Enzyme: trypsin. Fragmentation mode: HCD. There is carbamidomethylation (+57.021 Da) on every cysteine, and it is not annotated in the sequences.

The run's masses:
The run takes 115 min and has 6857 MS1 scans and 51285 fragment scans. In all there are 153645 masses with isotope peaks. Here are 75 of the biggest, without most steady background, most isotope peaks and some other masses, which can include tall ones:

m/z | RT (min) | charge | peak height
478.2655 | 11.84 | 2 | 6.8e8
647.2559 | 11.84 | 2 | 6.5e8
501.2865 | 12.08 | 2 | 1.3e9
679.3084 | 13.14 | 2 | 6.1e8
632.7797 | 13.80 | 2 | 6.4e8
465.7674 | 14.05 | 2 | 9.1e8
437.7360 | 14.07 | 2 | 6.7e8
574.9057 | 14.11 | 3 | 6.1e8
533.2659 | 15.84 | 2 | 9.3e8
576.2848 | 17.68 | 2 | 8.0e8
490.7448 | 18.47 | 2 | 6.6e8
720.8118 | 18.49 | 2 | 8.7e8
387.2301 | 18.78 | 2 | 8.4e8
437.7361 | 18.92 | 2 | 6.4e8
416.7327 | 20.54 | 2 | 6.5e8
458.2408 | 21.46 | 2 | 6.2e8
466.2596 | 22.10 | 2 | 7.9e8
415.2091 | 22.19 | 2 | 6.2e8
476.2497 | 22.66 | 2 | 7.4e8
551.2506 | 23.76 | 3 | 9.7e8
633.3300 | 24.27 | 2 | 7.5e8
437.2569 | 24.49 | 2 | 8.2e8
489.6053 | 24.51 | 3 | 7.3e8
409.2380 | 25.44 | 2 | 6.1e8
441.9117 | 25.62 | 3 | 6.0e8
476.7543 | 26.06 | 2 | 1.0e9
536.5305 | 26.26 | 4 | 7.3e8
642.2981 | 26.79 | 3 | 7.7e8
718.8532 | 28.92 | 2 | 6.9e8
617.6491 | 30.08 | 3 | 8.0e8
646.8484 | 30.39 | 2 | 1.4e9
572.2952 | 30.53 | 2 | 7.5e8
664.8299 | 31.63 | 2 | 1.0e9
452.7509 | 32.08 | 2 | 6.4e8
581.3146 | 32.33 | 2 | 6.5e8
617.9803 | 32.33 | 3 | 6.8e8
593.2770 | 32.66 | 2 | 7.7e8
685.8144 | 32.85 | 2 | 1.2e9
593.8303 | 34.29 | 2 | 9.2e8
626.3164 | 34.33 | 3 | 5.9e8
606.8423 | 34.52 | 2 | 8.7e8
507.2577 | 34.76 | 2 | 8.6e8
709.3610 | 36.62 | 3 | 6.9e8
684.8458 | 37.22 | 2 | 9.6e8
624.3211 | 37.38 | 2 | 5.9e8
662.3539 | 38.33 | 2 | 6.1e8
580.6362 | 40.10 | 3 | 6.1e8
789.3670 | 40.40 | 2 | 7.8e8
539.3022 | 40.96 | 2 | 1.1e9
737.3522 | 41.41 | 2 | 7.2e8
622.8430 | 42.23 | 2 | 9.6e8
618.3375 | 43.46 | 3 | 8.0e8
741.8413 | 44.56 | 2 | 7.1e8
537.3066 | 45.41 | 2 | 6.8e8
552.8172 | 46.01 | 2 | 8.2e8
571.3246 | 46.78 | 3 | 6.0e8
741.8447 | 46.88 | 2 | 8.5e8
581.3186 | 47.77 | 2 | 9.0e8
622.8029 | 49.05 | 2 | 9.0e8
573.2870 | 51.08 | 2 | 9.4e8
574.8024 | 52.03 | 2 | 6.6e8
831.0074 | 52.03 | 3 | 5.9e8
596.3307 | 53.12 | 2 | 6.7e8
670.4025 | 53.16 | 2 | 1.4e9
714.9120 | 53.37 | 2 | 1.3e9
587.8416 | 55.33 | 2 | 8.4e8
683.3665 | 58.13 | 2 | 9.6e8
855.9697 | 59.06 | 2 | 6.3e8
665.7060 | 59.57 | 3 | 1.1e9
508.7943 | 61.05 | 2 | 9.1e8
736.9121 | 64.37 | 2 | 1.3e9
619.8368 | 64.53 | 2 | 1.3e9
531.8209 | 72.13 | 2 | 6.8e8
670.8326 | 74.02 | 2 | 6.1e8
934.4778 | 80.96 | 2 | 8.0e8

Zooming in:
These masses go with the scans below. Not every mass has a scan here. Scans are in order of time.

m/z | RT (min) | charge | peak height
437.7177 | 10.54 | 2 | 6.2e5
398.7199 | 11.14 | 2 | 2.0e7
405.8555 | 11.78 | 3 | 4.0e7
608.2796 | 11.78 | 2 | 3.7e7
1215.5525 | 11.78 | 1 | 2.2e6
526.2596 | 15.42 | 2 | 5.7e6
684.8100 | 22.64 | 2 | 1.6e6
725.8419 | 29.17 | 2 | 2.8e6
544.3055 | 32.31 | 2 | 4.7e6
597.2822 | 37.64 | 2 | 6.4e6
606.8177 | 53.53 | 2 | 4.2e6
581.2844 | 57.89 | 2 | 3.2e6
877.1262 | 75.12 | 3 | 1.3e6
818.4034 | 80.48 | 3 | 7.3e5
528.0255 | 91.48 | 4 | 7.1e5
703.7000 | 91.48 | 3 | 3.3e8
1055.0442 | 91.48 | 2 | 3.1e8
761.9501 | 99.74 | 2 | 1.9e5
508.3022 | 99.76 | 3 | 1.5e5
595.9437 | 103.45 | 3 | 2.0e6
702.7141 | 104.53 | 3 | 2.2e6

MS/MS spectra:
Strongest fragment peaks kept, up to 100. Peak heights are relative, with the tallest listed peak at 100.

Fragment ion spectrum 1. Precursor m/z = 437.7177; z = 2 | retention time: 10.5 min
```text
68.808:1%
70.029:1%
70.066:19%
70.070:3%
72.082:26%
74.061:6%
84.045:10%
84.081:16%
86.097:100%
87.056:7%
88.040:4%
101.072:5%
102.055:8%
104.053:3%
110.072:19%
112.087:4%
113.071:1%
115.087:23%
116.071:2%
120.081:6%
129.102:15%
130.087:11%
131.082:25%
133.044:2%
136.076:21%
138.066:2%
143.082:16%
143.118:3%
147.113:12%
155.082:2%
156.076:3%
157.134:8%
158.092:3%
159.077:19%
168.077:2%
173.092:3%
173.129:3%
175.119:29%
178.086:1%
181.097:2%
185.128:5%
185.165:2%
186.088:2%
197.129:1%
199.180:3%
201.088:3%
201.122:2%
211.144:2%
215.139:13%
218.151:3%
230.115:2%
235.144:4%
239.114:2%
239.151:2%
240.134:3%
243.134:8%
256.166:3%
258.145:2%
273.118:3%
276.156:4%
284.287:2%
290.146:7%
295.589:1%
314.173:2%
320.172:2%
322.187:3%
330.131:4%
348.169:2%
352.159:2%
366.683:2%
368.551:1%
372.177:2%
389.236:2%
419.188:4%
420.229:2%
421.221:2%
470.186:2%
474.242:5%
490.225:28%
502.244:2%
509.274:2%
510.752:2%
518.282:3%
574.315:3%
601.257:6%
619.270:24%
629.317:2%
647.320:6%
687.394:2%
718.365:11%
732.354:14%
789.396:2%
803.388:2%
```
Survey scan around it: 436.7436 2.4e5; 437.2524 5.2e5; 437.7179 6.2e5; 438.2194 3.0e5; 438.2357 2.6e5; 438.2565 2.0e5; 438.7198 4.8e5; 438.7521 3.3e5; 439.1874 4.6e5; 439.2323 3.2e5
Likeliest peptide: AALEAEDR, probability 0.99
Identified fragments: immonium L/I = 86.097, y1 = 175.119, y4 = 490.225, y5 = 619.270, a2 = 115.087, b2 = 143.082, y6 = 732.354, immonium E-18 = 84.045, immonium E = 102.055, y2 = 290.146, y5-18 = 601.257, int(EAE) = 330.131, immonium R-17 = 112.087, y3 = 419.188, immonium D = 88.040, y1-17 = 158.092, b3 = 256.166, y2-17 = 273.118, y6(2+) = 366.683, y7 = 803.388, int(ALE) = 314.173

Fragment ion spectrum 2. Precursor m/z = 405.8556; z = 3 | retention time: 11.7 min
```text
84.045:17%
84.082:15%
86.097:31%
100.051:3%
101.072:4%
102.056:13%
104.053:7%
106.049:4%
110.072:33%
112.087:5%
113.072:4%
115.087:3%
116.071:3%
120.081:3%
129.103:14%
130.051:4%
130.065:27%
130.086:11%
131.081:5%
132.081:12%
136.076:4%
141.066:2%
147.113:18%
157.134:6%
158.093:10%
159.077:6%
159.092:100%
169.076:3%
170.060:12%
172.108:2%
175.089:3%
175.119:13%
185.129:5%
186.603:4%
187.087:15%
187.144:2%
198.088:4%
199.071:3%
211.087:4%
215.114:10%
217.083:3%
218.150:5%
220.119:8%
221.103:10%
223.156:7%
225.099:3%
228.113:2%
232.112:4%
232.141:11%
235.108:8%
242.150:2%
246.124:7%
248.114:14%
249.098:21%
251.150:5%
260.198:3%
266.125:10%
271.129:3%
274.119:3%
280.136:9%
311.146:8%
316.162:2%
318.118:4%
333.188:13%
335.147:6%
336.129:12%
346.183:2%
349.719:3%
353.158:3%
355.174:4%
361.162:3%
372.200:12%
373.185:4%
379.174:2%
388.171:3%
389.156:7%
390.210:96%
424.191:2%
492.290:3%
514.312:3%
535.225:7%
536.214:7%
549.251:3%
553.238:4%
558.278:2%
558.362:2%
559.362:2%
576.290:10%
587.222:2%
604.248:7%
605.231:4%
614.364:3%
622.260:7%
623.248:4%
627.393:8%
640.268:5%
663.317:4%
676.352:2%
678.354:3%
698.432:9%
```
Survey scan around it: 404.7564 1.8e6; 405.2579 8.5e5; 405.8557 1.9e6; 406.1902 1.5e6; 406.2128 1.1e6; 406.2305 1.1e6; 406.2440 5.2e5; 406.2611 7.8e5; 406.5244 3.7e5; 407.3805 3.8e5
Likeliest peptide: QHSAESWGTGR, probability 0.99
Identified fragments: immonium W = 159.092, y4 = 390.210, immonium H = 110.072, b2-17 = 249.098, immonium E-18 = 84.045, b2-18 = 248.114, y1 = 175.119, y3 = 333.188, immonium E = 102.056, b3-17 = 336.129, y4-18 = 372.200, y2 = 232.141, y1-17 = 158.093, y5 = 576.290, y2-17 = 215.114, b2 = 266.125, y5-17(2+) = 280.136, b6-18 = 622.260, b5-18 = 535.225, int(SW-28) = 246.124, b5-17 = 536.214, int(SA) = 159.077, b3-18 = 335.147, b6 = 640.268, immonium R-17 = 112.087, int(SA-28) = 131.081, y4-17 = 373.185, b6-17 = 623.248, y6 = 663.317, y4-18(2+) = 186.603, b5 = 553.238, a1 = 101.072, b3 = 353.158, y7-17(2+) = 388.171, int(HS) = 225.099, int(ES) = 217.083, int(SW) = 274.119, int(ES-18) = 199.071, b4 = 424.191, int(SA-18) = 141.066, y5-18 = 558.278, y3-17 = 316.162

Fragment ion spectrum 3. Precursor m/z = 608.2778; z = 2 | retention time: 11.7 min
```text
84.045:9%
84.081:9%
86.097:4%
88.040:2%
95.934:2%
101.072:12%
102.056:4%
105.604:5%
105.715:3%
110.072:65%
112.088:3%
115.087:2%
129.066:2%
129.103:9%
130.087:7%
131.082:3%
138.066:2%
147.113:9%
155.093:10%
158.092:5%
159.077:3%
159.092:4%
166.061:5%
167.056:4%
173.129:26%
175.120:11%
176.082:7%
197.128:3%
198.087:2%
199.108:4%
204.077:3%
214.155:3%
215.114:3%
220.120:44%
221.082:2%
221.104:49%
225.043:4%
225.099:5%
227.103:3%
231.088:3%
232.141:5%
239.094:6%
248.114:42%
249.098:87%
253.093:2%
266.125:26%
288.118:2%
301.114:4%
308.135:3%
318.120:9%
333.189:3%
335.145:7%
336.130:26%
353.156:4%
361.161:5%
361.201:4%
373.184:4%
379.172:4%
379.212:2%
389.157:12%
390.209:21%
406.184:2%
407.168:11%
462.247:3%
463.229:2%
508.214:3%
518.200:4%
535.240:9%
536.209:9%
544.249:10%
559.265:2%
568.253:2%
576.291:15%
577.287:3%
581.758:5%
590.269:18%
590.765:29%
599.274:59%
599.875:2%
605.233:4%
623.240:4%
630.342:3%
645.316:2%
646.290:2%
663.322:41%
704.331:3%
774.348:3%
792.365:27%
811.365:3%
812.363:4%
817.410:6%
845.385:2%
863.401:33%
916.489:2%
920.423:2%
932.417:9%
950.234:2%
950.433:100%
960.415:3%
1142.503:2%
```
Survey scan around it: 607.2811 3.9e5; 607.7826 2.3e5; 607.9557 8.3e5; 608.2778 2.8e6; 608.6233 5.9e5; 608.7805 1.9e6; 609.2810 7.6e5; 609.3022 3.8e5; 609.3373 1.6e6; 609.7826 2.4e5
Same neutral mass as scan 2, at another charge and at about the same time. The peaks in common include scan 2's b2, b3, y1, y2, y3, y4, y5 and y6.
Likeliest peptide: QHSAESWGTGR, probability 0.99
Identified fragments: y9 = 950.433, b2-17 = 249.098, immonium H = 110.072, precursor-18(2+) = 599.274, b2-18 = 248.114, y6 = 663.322, y8 = 863.401, y7 = 792.365, b3-17 = 336.130, b2 = 266.125, y4 = 390.209, y5 = 576.291, a1 = 101.072, y1 = 175.120, b4-17 = 407.168, y10(2+) = 544.249, y9-18 = 932.417, y10-18(2+) = 535.240, immonium E-18 = 84.045, b5-17 = 536.209, b3-18 = 335.145, int(HS) = 225.099, y1-17 = 158.092, y2 = 232.141, immonium W = 159.092, immonium E = 102.056, b6-17 = 623.240, b3 = 353.156, y4-17 = 373.184, y7-18 = 774.348, int(SA) = 159.077, y2-17 = 215.114, y3 = 333.189, immonium R-17 = 112.088, int(SA-28) = 131.082, y8-18 = 845.385, b4-18 = 406.184, int(SAE) = 288.118, y6-18 = 645.316, y6-17 = 646.290, y5-17 = 559.265

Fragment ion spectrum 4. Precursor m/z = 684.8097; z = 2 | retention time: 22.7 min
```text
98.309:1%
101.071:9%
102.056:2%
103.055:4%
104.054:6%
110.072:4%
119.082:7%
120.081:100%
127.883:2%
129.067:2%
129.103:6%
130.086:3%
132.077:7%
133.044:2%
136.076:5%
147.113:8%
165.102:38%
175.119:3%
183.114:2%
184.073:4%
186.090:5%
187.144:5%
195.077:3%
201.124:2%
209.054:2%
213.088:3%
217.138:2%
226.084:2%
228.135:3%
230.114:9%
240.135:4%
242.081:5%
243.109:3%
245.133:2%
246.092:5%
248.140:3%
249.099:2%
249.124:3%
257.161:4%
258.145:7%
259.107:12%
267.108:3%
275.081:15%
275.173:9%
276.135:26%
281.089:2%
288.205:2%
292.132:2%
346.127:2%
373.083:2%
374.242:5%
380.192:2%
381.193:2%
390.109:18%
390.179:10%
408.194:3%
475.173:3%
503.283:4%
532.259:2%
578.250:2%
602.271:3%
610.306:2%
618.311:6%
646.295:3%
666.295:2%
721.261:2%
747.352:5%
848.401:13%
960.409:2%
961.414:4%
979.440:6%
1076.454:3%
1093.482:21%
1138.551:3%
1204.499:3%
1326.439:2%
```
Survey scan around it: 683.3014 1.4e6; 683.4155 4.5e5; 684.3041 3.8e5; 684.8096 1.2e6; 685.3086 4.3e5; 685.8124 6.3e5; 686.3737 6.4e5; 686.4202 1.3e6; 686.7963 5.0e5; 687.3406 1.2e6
Likeliest peptide: FQNMTEDEVQK, probability 0.99
Identified fragments: immonium F = 120.081, b2 = 276.135, y9 = 1093.482, y7 = 848.401, b2-17 = 259.107, b3 = 390.179, immonium Q = 101.071, y2 = 275.173, y1 = 147.113, y2-17 = 258.145, y5 = 618.311, y1-18 = 129.103, immonium M = 104.054, y8 = 979.440, y6 = 747.352, int(NM) = 246.092, y3 = 374.242, y4 = 503.283, y2-18 = 257.161, y1-17 = 130.086, int(VQ) = 228.135, y10-18(2+) = 602.271, a2 = 248.140, b10-18 = 1204.499, int(QN) = 243.109, immonium E = 102.056, int(TED) = 346.127

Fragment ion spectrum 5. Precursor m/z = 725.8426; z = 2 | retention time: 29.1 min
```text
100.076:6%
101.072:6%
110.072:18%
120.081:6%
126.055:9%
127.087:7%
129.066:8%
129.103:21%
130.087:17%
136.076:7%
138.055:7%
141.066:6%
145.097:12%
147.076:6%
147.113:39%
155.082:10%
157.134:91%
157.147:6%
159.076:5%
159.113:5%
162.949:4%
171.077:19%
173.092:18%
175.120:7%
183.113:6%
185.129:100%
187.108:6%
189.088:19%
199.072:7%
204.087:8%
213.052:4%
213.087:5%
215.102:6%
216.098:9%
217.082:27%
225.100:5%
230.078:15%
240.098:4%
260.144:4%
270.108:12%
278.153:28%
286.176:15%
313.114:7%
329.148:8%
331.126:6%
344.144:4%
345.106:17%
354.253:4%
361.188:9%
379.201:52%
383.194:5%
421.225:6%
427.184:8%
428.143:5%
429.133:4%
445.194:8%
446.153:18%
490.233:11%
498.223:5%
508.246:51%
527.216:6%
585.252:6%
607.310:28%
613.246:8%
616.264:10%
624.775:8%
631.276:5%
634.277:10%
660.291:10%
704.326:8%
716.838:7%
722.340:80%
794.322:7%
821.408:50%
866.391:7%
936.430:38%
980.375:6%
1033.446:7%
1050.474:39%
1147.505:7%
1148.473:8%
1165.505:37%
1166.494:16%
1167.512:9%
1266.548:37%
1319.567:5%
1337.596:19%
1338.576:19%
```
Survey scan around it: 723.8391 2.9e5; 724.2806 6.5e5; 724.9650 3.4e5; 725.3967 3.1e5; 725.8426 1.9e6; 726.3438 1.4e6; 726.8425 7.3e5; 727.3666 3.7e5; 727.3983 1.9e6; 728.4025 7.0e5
Likeliest peptide: IATDNDVDVETMK, probability 0.99
Identified fragments: b2 = 185.129, a2 = 157.134, y6 = 722.340, y3 = 379.201, y4 = 508.246, y7 = 821.408, y9 = 1050.474, y1 = 147.113, y8 = 936.430, y10 = 1165.505, y11 = 1266.548, y5 = 607.310, y2 = 278.153, int(TD) = 217.082, y1-18 = 129.103, y12 = 1337.596, int(TD-28) = 189.088, int(TDND) = 446.153, int(AT) = 173.092, int(DND) = 345.106, y1-17 = 130.087, int(DN) = 230.078, b3 = 286.176, int(AT-28) = 145.097, y4-18 = 490.233, int(AT-18) = 155.082, y12-18(2+) = 660.291, y3-18 = 361.188, y11-18(2+) = 624.775, int(NDV) = 329.148, b6-17 = 613.246, y6-18 = 704.326, y10-17 = 1148.473, int(DVET) = 445.194, y10-18 = 1147.505, precursor-18(2+) = 716.838, int(TD-18) = 199.072, y9-17 = 1033.446, int(TDN-18) = 313.114, int(DV) = 215.102, int(TDN) = 331.126, int(DV-28) = 187.108, y12-18 = 1319.567, b4-18 = 383.194, b5-17 = 498.223, y2-18 = 260.144, int(DVE) = 344.144

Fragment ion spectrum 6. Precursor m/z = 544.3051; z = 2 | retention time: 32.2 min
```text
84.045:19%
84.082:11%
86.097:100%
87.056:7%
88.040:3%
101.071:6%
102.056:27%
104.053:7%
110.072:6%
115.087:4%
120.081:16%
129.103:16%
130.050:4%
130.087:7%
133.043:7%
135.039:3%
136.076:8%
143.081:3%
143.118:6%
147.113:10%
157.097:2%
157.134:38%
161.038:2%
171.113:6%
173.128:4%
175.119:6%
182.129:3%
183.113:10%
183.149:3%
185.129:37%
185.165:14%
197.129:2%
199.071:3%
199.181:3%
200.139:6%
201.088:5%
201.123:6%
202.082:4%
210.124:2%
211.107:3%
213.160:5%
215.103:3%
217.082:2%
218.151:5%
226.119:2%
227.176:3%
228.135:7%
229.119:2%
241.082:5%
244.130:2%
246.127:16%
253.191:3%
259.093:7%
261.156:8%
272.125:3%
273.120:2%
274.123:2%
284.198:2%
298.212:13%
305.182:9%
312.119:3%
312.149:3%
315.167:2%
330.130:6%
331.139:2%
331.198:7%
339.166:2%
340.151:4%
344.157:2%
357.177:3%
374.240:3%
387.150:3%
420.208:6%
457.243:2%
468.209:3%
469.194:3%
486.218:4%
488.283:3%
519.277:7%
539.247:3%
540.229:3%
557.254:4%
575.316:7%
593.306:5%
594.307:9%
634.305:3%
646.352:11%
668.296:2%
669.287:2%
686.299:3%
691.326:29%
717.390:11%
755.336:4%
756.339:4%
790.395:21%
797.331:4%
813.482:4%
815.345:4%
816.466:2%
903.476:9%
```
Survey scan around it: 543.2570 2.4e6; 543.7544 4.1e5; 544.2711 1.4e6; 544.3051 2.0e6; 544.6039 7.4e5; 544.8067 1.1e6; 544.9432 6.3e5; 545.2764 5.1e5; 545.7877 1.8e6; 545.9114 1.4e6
Likeliest peptide: ALLVGDVDSAK, probability 0.99
Identified fragments: immonium L/I = 86.097, a2 = 157.134, b2 = 185.129, y7 = 691.326, y8 = 790.395, y1-18 = 129.103, int(LV-28) = 185.165, b3 = 298.212, immonium K-17 = 84.082, y1 = 147.113, y3 = 305.182, y9 = 903.476, y5 = 519.277, y1-17 = 130.087, y4 = 420.208, y2-18 = 200.139, int(DVD) = 330.130, y2-17 = 201.123, int(LV) = 213.160, y2 = 218.151, int(GDVD) = 387.150, int(LL-28) = 199.181, int(VGD) = 272.125, y6 = 634.305, int(LL) = 227.176, immonium D = 88.040, int(DV) = 215.103, int(VG) = 157.097

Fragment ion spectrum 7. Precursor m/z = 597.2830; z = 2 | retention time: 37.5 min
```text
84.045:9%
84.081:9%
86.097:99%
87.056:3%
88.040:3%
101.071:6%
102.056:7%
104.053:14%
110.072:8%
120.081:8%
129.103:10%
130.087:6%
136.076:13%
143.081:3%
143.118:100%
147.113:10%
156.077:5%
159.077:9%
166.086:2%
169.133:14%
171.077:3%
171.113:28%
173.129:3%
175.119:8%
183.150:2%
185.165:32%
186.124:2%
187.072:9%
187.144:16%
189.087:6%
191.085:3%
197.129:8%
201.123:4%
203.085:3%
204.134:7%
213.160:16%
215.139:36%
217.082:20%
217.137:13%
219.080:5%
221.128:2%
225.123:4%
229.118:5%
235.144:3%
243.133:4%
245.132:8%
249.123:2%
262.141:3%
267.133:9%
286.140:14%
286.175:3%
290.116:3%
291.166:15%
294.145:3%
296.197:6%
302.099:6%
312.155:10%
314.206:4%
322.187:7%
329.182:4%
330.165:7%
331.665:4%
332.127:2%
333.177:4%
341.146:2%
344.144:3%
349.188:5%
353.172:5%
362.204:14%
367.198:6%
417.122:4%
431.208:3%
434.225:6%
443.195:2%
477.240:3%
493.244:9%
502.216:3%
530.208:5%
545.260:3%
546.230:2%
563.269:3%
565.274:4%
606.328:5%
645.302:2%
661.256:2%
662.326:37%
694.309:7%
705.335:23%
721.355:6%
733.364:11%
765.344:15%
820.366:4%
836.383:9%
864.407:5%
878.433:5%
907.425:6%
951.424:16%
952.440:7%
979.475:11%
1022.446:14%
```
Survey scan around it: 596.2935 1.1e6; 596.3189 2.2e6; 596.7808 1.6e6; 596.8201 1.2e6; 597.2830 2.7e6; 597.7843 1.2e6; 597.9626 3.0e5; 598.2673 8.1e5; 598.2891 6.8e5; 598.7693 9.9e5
Likeliest peptide: ELSMAPGGEFR, probability 0.90
Identified fragments: immonium L/I = 86.097, y6 = 662.326, a2 = 215.139, y9 = 951.424, immonium M = 104.053, y7 = 733.364, b3-18 = 312.155, immonium E-18 = 84.045, y1 = 175.119, immonium F = 120.081, b3 = 330.165, a1 = 102.056, y2 = 322.187, y8 = 864.407, y6(2+) = 331.665, b2-18 = 225.123, b2 = 243.133, y5 = 565.274, int(SMA) = 290.116, int(PGGE) = 341.146, b4-18 = 443.195, y6-17 = 645.302
Probable co-eluting peptide: GIDADDLMASGK, charge 2, m/z 596.78; its peaks: y1 = 147.113, b2 = 171.113, y2 = 204.134, b3 = 286.140, y3 = 291.166, y4 = 362.204, y5 = 493.244, y6 = 606.328, y7 = 721.355, y8 = 836.383, y9 = 907.425, y10 = 1022.446

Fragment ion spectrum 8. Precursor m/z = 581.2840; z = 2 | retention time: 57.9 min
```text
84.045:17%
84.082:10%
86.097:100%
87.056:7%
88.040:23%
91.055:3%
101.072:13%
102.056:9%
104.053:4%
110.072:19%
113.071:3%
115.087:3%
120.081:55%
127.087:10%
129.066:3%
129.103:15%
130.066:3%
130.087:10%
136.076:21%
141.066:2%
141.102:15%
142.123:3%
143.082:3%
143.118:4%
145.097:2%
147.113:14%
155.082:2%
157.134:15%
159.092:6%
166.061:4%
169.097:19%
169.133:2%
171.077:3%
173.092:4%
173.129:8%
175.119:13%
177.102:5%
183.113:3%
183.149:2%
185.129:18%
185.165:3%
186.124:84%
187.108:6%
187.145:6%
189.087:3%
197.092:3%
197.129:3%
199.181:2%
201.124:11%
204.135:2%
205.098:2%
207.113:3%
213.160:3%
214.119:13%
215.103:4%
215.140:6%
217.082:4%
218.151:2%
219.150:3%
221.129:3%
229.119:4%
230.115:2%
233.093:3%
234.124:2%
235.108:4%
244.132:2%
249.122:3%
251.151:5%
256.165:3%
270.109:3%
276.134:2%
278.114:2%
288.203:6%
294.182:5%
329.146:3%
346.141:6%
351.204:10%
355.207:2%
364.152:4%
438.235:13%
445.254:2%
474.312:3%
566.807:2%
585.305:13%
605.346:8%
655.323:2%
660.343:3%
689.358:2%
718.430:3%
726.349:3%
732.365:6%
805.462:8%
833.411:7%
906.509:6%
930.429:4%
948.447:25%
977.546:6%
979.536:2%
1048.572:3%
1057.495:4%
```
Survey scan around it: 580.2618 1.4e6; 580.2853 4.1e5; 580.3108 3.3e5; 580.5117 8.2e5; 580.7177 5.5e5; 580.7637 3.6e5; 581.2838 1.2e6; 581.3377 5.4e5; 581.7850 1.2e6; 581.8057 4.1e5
Likeliest peptide: NVDTFFSGFK, probability 0.99
Identified fragments: a2 = 186.124, immonium F = 120.081, y8 = 948.447, immonium D = 88.040, y1-18 = 129.103, y1 = 147.113, y5 = 585.305, b2 = 214.119, y4 = 438.235, immonium K-17 = 84.082, y1-17 = 130.087, y3 = 351.204, a1 = 87.056, int(DTF-18) = 346.141, y6 = 732.365, y2 = 294.182, int(DTF) = 364.152, y8-18 = 930.429, b2-17 = 197.092, b3 = 329.146

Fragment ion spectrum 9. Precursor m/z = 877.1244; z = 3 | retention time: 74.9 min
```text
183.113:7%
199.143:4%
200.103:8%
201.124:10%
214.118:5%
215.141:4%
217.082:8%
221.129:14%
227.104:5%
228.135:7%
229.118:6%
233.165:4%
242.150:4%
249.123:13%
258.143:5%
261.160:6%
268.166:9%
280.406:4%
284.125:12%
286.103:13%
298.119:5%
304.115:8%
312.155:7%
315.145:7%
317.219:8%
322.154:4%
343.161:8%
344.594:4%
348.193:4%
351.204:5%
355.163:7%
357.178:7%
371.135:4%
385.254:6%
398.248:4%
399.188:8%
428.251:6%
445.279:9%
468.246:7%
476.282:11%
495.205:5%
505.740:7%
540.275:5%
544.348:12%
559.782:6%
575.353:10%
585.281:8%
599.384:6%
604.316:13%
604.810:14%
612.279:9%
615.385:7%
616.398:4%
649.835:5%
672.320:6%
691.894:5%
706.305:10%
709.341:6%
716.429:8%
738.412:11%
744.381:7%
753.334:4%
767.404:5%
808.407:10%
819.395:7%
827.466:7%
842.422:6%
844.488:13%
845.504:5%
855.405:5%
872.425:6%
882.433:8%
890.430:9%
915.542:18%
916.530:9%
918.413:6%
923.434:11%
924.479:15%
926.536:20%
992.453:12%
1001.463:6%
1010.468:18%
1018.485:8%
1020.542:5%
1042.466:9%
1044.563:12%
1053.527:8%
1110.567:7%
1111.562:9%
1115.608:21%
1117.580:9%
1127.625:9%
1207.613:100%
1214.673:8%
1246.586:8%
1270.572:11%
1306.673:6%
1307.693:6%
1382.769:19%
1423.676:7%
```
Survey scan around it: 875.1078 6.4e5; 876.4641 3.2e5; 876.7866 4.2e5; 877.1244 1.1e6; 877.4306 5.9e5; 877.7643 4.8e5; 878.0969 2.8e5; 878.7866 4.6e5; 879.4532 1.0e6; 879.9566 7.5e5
Likeliest peptide: TFVENDLAQVEPAVAEAQTAVQGIK at M+1, probability 0.99
Identified fragments: y11 = 1115.608, y14 = 1382.769, y9 = 915.542, a2 = 221.129, y8 = 844.488, b2 = 249.123, y5 = 544.348, y10 = 1044.563, b6 = 706.305, y4 = 445.279, int(PAV) = 268.166, b8 = 890.430, y12 = 1214.673, y3 = 317.219, y7 = 716.429, b11 = 1246.586, b9 = 1018.485, int(VEN) = 343.161, y8-17 = 827.466, b7 = 819.395, int(QVE) = 357.178, y6 = 615.385, int(PAVAE) = 468.246, b9-17 = 1001.463, b8-18 = 872.425, y4-17 = 428.251, y14(2+) = 691.894, int(AVA) = 242.150, b3 = 348.193

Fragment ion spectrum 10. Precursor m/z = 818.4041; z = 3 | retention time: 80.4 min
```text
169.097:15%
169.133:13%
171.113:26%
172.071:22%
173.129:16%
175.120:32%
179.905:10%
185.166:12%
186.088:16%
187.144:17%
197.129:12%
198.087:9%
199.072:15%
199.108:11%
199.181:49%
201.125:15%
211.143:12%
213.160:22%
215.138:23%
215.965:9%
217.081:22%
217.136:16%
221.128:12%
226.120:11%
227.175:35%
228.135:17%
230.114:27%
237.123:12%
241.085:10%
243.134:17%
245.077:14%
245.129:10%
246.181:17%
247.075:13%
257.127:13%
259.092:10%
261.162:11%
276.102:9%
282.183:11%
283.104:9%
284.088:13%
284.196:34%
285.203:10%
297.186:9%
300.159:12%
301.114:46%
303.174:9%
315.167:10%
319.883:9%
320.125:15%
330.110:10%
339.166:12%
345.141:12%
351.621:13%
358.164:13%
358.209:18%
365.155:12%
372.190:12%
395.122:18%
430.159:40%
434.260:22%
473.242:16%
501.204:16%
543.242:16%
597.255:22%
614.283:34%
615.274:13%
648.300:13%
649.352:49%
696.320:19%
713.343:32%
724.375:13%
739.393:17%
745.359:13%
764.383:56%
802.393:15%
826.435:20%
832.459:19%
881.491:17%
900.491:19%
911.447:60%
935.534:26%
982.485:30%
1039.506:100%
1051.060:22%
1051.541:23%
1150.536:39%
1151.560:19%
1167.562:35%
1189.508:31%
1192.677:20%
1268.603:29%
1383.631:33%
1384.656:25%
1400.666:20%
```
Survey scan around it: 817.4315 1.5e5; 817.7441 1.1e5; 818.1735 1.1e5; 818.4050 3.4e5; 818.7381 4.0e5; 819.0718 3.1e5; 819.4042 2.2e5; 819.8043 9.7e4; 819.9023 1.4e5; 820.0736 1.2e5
Likeliest peptide: NGEEIAVLLMDTQGAFDSQSTVK, probability 0.99
Identified fragments: y10 = 1039.506, y8 = 911.447, y7 = 764.383, y6 = 649.352, b3 = 301.114, b4 = 430.159, y11-17 = 1150.536, y11 = 1167.562, b6 = 614.283, int(IAV) = 284.196, y13 = 1383.631, b7 = 713.343, y9 = 982.485, y12 = 1268.603, b6-17 = 597.255, y4 = 434.260, b2 = 172.071, b8 = 826.435, b7-17 = 696.320, y2 = 246.181, b5 = 543.242, int(LLMD) = 473.242, b3-17 = 284.088, int(QGA) = 257.127, int(DTQ) = 345.141, b3-18 = 283.104

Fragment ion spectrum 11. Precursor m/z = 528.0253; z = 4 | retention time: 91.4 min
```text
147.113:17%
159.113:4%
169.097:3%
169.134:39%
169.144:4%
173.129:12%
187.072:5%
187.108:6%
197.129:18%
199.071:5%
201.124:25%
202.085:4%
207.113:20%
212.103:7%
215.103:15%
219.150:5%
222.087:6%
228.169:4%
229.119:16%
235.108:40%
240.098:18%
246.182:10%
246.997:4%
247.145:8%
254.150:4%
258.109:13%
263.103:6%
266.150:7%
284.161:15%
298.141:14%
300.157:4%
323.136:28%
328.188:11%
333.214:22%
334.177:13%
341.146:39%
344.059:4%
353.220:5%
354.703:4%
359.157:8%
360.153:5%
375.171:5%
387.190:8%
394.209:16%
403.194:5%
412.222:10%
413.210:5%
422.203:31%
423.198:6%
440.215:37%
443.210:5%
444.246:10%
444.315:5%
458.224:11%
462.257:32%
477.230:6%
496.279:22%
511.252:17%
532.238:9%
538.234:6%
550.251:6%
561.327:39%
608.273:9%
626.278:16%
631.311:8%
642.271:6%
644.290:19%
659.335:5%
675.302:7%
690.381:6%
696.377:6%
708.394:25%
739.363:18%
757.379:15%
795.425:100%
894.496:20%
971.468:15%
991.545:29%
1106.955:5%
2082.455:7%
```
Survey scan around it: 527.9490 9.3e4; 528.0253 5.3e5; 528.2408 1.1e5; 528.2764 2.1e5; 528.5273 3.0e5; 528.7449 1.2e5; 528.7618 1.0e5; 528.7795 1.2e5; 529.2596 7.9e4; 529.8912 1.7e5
Likeliest peptide: EQTVADLVDFPVSFVESVK, probability 0.99
Identified fragments: y7 = 795.425, int(SF) = 235.108, int(PV-28) = 169.134, y5 = 561.327, b3-18 = 341.146, b4-18 = 440.215, y4 = 462.257, y9 = 991.545, y6 = 708.394, int(TV) = 201.124, y3 = 333.214, y9(2+) = 496.279, int(SF-28) = 207.113, y8 = 894.496, b6 = 644.290, b7-18 = 739.363, int(PV) = 197.129, b2-18 = 240.098, b5-18 = 511.252, y1 = 147.113, b6-18 = 626.278, int(DL) = 229.119, b7 = 757.379, int(VD) = 215.103, b9 = 971.468, int(PVS) = 284.161, int(VSF) = 334.177, b2 = 258.109, int(TV-28) = 173.129, int(DLV) = 328.188, b4 = 458.224, y4-18 = 444.246, y2 = 246.182, b3 = 359.157, int(TVAD) = 387.190, int(FV) = 247.145, int(PVS-18) = 266.150, y6-18 = 690.381, int(VS) = 187.108, int(DF) = 263.103, int(DFP) = 360.153, int(FV-28) = 219.150, int(AD) = 187.072, int(ADL) = 300.157, int(VS-28) = 159.113, y6(2+) = 354.703, y2-18 = 228.169, int(VS-18) = 169.097

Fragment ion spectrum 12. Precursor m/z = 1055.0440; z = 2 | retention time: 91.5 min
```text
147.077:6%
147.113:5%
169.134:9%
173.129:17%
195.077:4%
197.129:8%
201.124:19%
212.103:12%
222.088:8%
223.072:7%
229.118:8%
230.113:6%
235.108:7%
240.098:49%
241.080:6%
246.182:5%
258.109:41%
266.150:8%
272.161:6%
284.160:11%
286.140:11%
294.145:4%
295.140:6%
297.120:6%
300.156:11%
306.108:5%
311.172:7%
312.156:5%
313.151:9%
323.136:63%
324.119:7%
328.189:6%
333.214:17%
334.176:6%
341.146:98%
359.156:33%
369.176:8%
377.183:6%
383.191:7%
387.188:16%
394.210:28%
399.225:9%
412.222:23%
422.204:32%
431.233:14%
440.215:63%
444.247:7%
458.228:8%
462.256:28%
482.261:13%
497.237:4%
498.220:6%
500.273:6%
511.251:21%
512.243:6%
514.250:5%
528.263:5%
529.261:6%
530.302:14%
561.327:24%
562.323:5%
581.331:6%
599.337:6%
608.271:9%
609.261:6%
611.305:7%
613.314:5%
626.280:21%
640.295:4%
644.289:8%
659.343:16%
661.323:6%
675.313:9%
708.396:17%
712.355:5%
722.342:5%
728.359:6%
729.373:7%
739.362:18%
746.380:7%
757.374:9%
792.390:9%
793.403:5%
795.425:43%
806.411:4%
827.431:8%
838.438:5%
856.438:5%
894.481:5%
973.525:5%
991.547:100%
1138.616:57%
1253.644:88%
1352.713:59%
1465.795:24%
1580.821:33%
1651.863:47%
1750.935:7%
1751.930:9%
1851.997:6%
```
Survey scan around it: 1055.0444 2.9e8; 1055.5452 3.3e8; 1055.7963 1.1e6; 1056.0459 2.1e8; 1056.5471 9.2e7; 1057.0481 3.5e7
The same neutral mass as scan 11, at another charge and at about the same time. Shared peaks include that scan's y1, y2, y3, y4, y5, y6, y7 and y9.
Likeliest peptide: EQTVADLVDFPVSFVESVK, probability 0.99
Identified fragments: y9 = 991.547, b3-18 = 341.146, y11 = 1253.644, b4-18 = 440.215, y12 = 1352.713, y10 = 1138.616, b2-18 = 240.098, y15 = 1651.863, y7 = 795.425, b2 = 258.109, y14 = 1580.821, b3 = 359.156, y4 = 462.256, y5 = 561.327, y13 = 1465.795, b5-18 = 511.251, b6-18 = 626.280, int(TV) = 201.124, b7-18 = 739.362, int(TV-28) = 173.129, y3 = 333.214, y6 = 708.396, int(TVAD) = 387.188, int(PVSFVE) = 659.343, int(PVSFV) = 530.302, int(FPVS) = 431.233, int(ADL) = 300.156, int(VAD) = 286.140, int(PVS) = 284.160, int(VADL) = 399.225, y16+i = 1751.930, b7 = 757.374, int(PV-28) = 169.134, b4 = 458.228, int(PVS-18) = 266.150, b6 = 644.289, int(PV) = 197.129, int(DL) = 229.118, y4-18 = 444.247, y16 = 1750.935, int(SF) = 235.108, int(DLV) = 328.189, b5 = 529.261, int(TVA) = 272.161, b2-17 = 241.080, int(VSF) = 334.176, a2 = 230.113, y1 = 147.113, b8-18 = 838.438, y2 = 246.182, b8 = 856.438

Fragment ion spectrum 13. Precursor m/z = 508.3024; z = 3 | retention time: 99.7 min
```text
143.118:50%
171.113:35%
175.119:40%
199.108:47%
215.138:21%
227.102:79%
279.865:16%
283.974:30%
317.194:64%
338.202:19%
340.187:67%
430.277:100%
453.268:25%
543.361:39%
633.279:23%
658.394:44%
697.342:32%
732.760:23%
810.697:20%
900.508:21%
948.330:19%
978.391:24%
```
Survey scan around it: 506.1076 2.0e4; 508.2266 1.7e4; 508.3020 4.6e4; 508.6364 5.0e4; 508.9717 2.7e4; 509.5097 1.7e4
Likeliest peptide: GLLPEILEDILAAR, probability 0.99
Identified fragments: y4 = 430.277, int(PE) = 227.102, int(LPE) = 340.187, y3 = 317.194, a2 = 143.118, int(PE-28) = 199.108, y6 = 658.394, y1 = 175.119, y5 = 543.361, b2 = 171.113, int(PEILED) = 697.342, int(LLPE) = 453.268, y8 = 900.508

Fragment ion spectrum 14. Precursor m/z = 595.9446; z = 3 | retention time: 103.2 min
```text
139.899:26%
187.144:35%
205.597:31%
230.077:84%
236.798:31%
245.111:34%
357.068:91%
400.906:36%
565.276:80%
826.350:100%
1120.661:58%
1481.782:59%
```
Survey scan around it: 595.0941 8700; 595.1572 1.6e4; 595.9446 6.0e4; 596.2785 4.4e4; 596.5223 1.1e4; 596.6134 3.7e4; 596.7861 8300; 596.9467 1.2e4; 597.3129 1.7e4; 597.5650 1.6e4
Likeliest peptide: DNILEDFLTCFENR, probability 0.60
Identified fragments: y6 = 826.350, b2 = 230.077, y4 = 565.276

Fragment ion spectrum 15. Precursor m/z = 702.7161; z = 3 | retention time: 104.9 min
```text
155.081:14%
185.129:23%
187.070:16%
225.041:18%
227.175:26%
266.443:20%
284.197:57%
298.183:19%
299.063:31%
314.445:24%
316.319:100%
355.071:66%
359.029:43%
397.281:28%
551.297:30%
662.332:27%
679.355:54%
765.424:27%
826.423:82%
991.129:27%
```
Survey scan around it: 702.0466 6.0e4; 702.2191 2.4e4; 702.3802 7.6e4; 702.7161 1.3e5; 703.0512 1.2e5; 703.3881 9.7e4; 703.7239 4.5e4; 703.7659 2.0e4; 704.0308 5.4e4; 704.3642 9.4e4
Likeliest peptide: GIILIGEIGGSAEEEAAAYLK at M+2, probability 0.60; alternatively ALLELQLGAEELFQTFQR, probability 0.15
Another sequence also explains some of the peaks.
Identified fragments (best match): b3 = 284.197, b4 = 397.281, y7 = 765.424

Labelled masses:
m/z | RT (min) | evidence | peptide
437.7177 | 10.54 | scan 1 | AALEAEDR
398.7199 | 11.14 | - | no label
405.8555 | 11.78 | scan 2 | QHSAESWGTGR
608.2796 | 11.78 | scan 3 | QHSAESWGTGR
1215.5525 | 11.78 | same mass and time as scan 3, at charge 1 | QHSAESWGTGR
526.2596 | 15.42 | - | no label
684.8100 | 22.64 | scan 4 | FQNMTEDEVQK
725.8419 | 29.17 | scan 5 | IATDNDVDVETMK
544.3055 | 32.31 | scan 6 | ALLVGDVDSAK
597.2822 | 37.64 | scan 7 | ELSMAPGGEFR
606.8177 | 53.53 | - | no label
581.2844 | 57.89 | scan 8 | NVDTFFSGFK
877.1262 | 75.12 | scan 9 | TFVENDLAQVEPAVAEAQTAVQGIK at M+1
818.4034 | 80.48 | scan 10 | NGEEIAVLLMDTQGAFDSQSTVK
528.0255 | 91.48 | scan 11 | EQTVADLVDFPVSFVESVK
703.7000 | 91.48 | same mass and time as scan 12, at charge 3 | EQTVADLVDFPVSFVESVK
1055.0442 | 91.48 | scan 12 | EQTVADLVDFPVSFVESVK
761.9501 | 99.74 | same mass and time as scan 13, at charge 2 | GLLPEILEDILAAR
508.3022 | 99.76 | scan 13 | GLLPEILEDILAAR
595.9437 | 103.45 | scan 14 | DNILEDFLTCFENR (uncertain)
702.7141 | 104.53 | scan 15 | GIILIGEIGGSAEEEAAAYLK at M+2 (uncertain)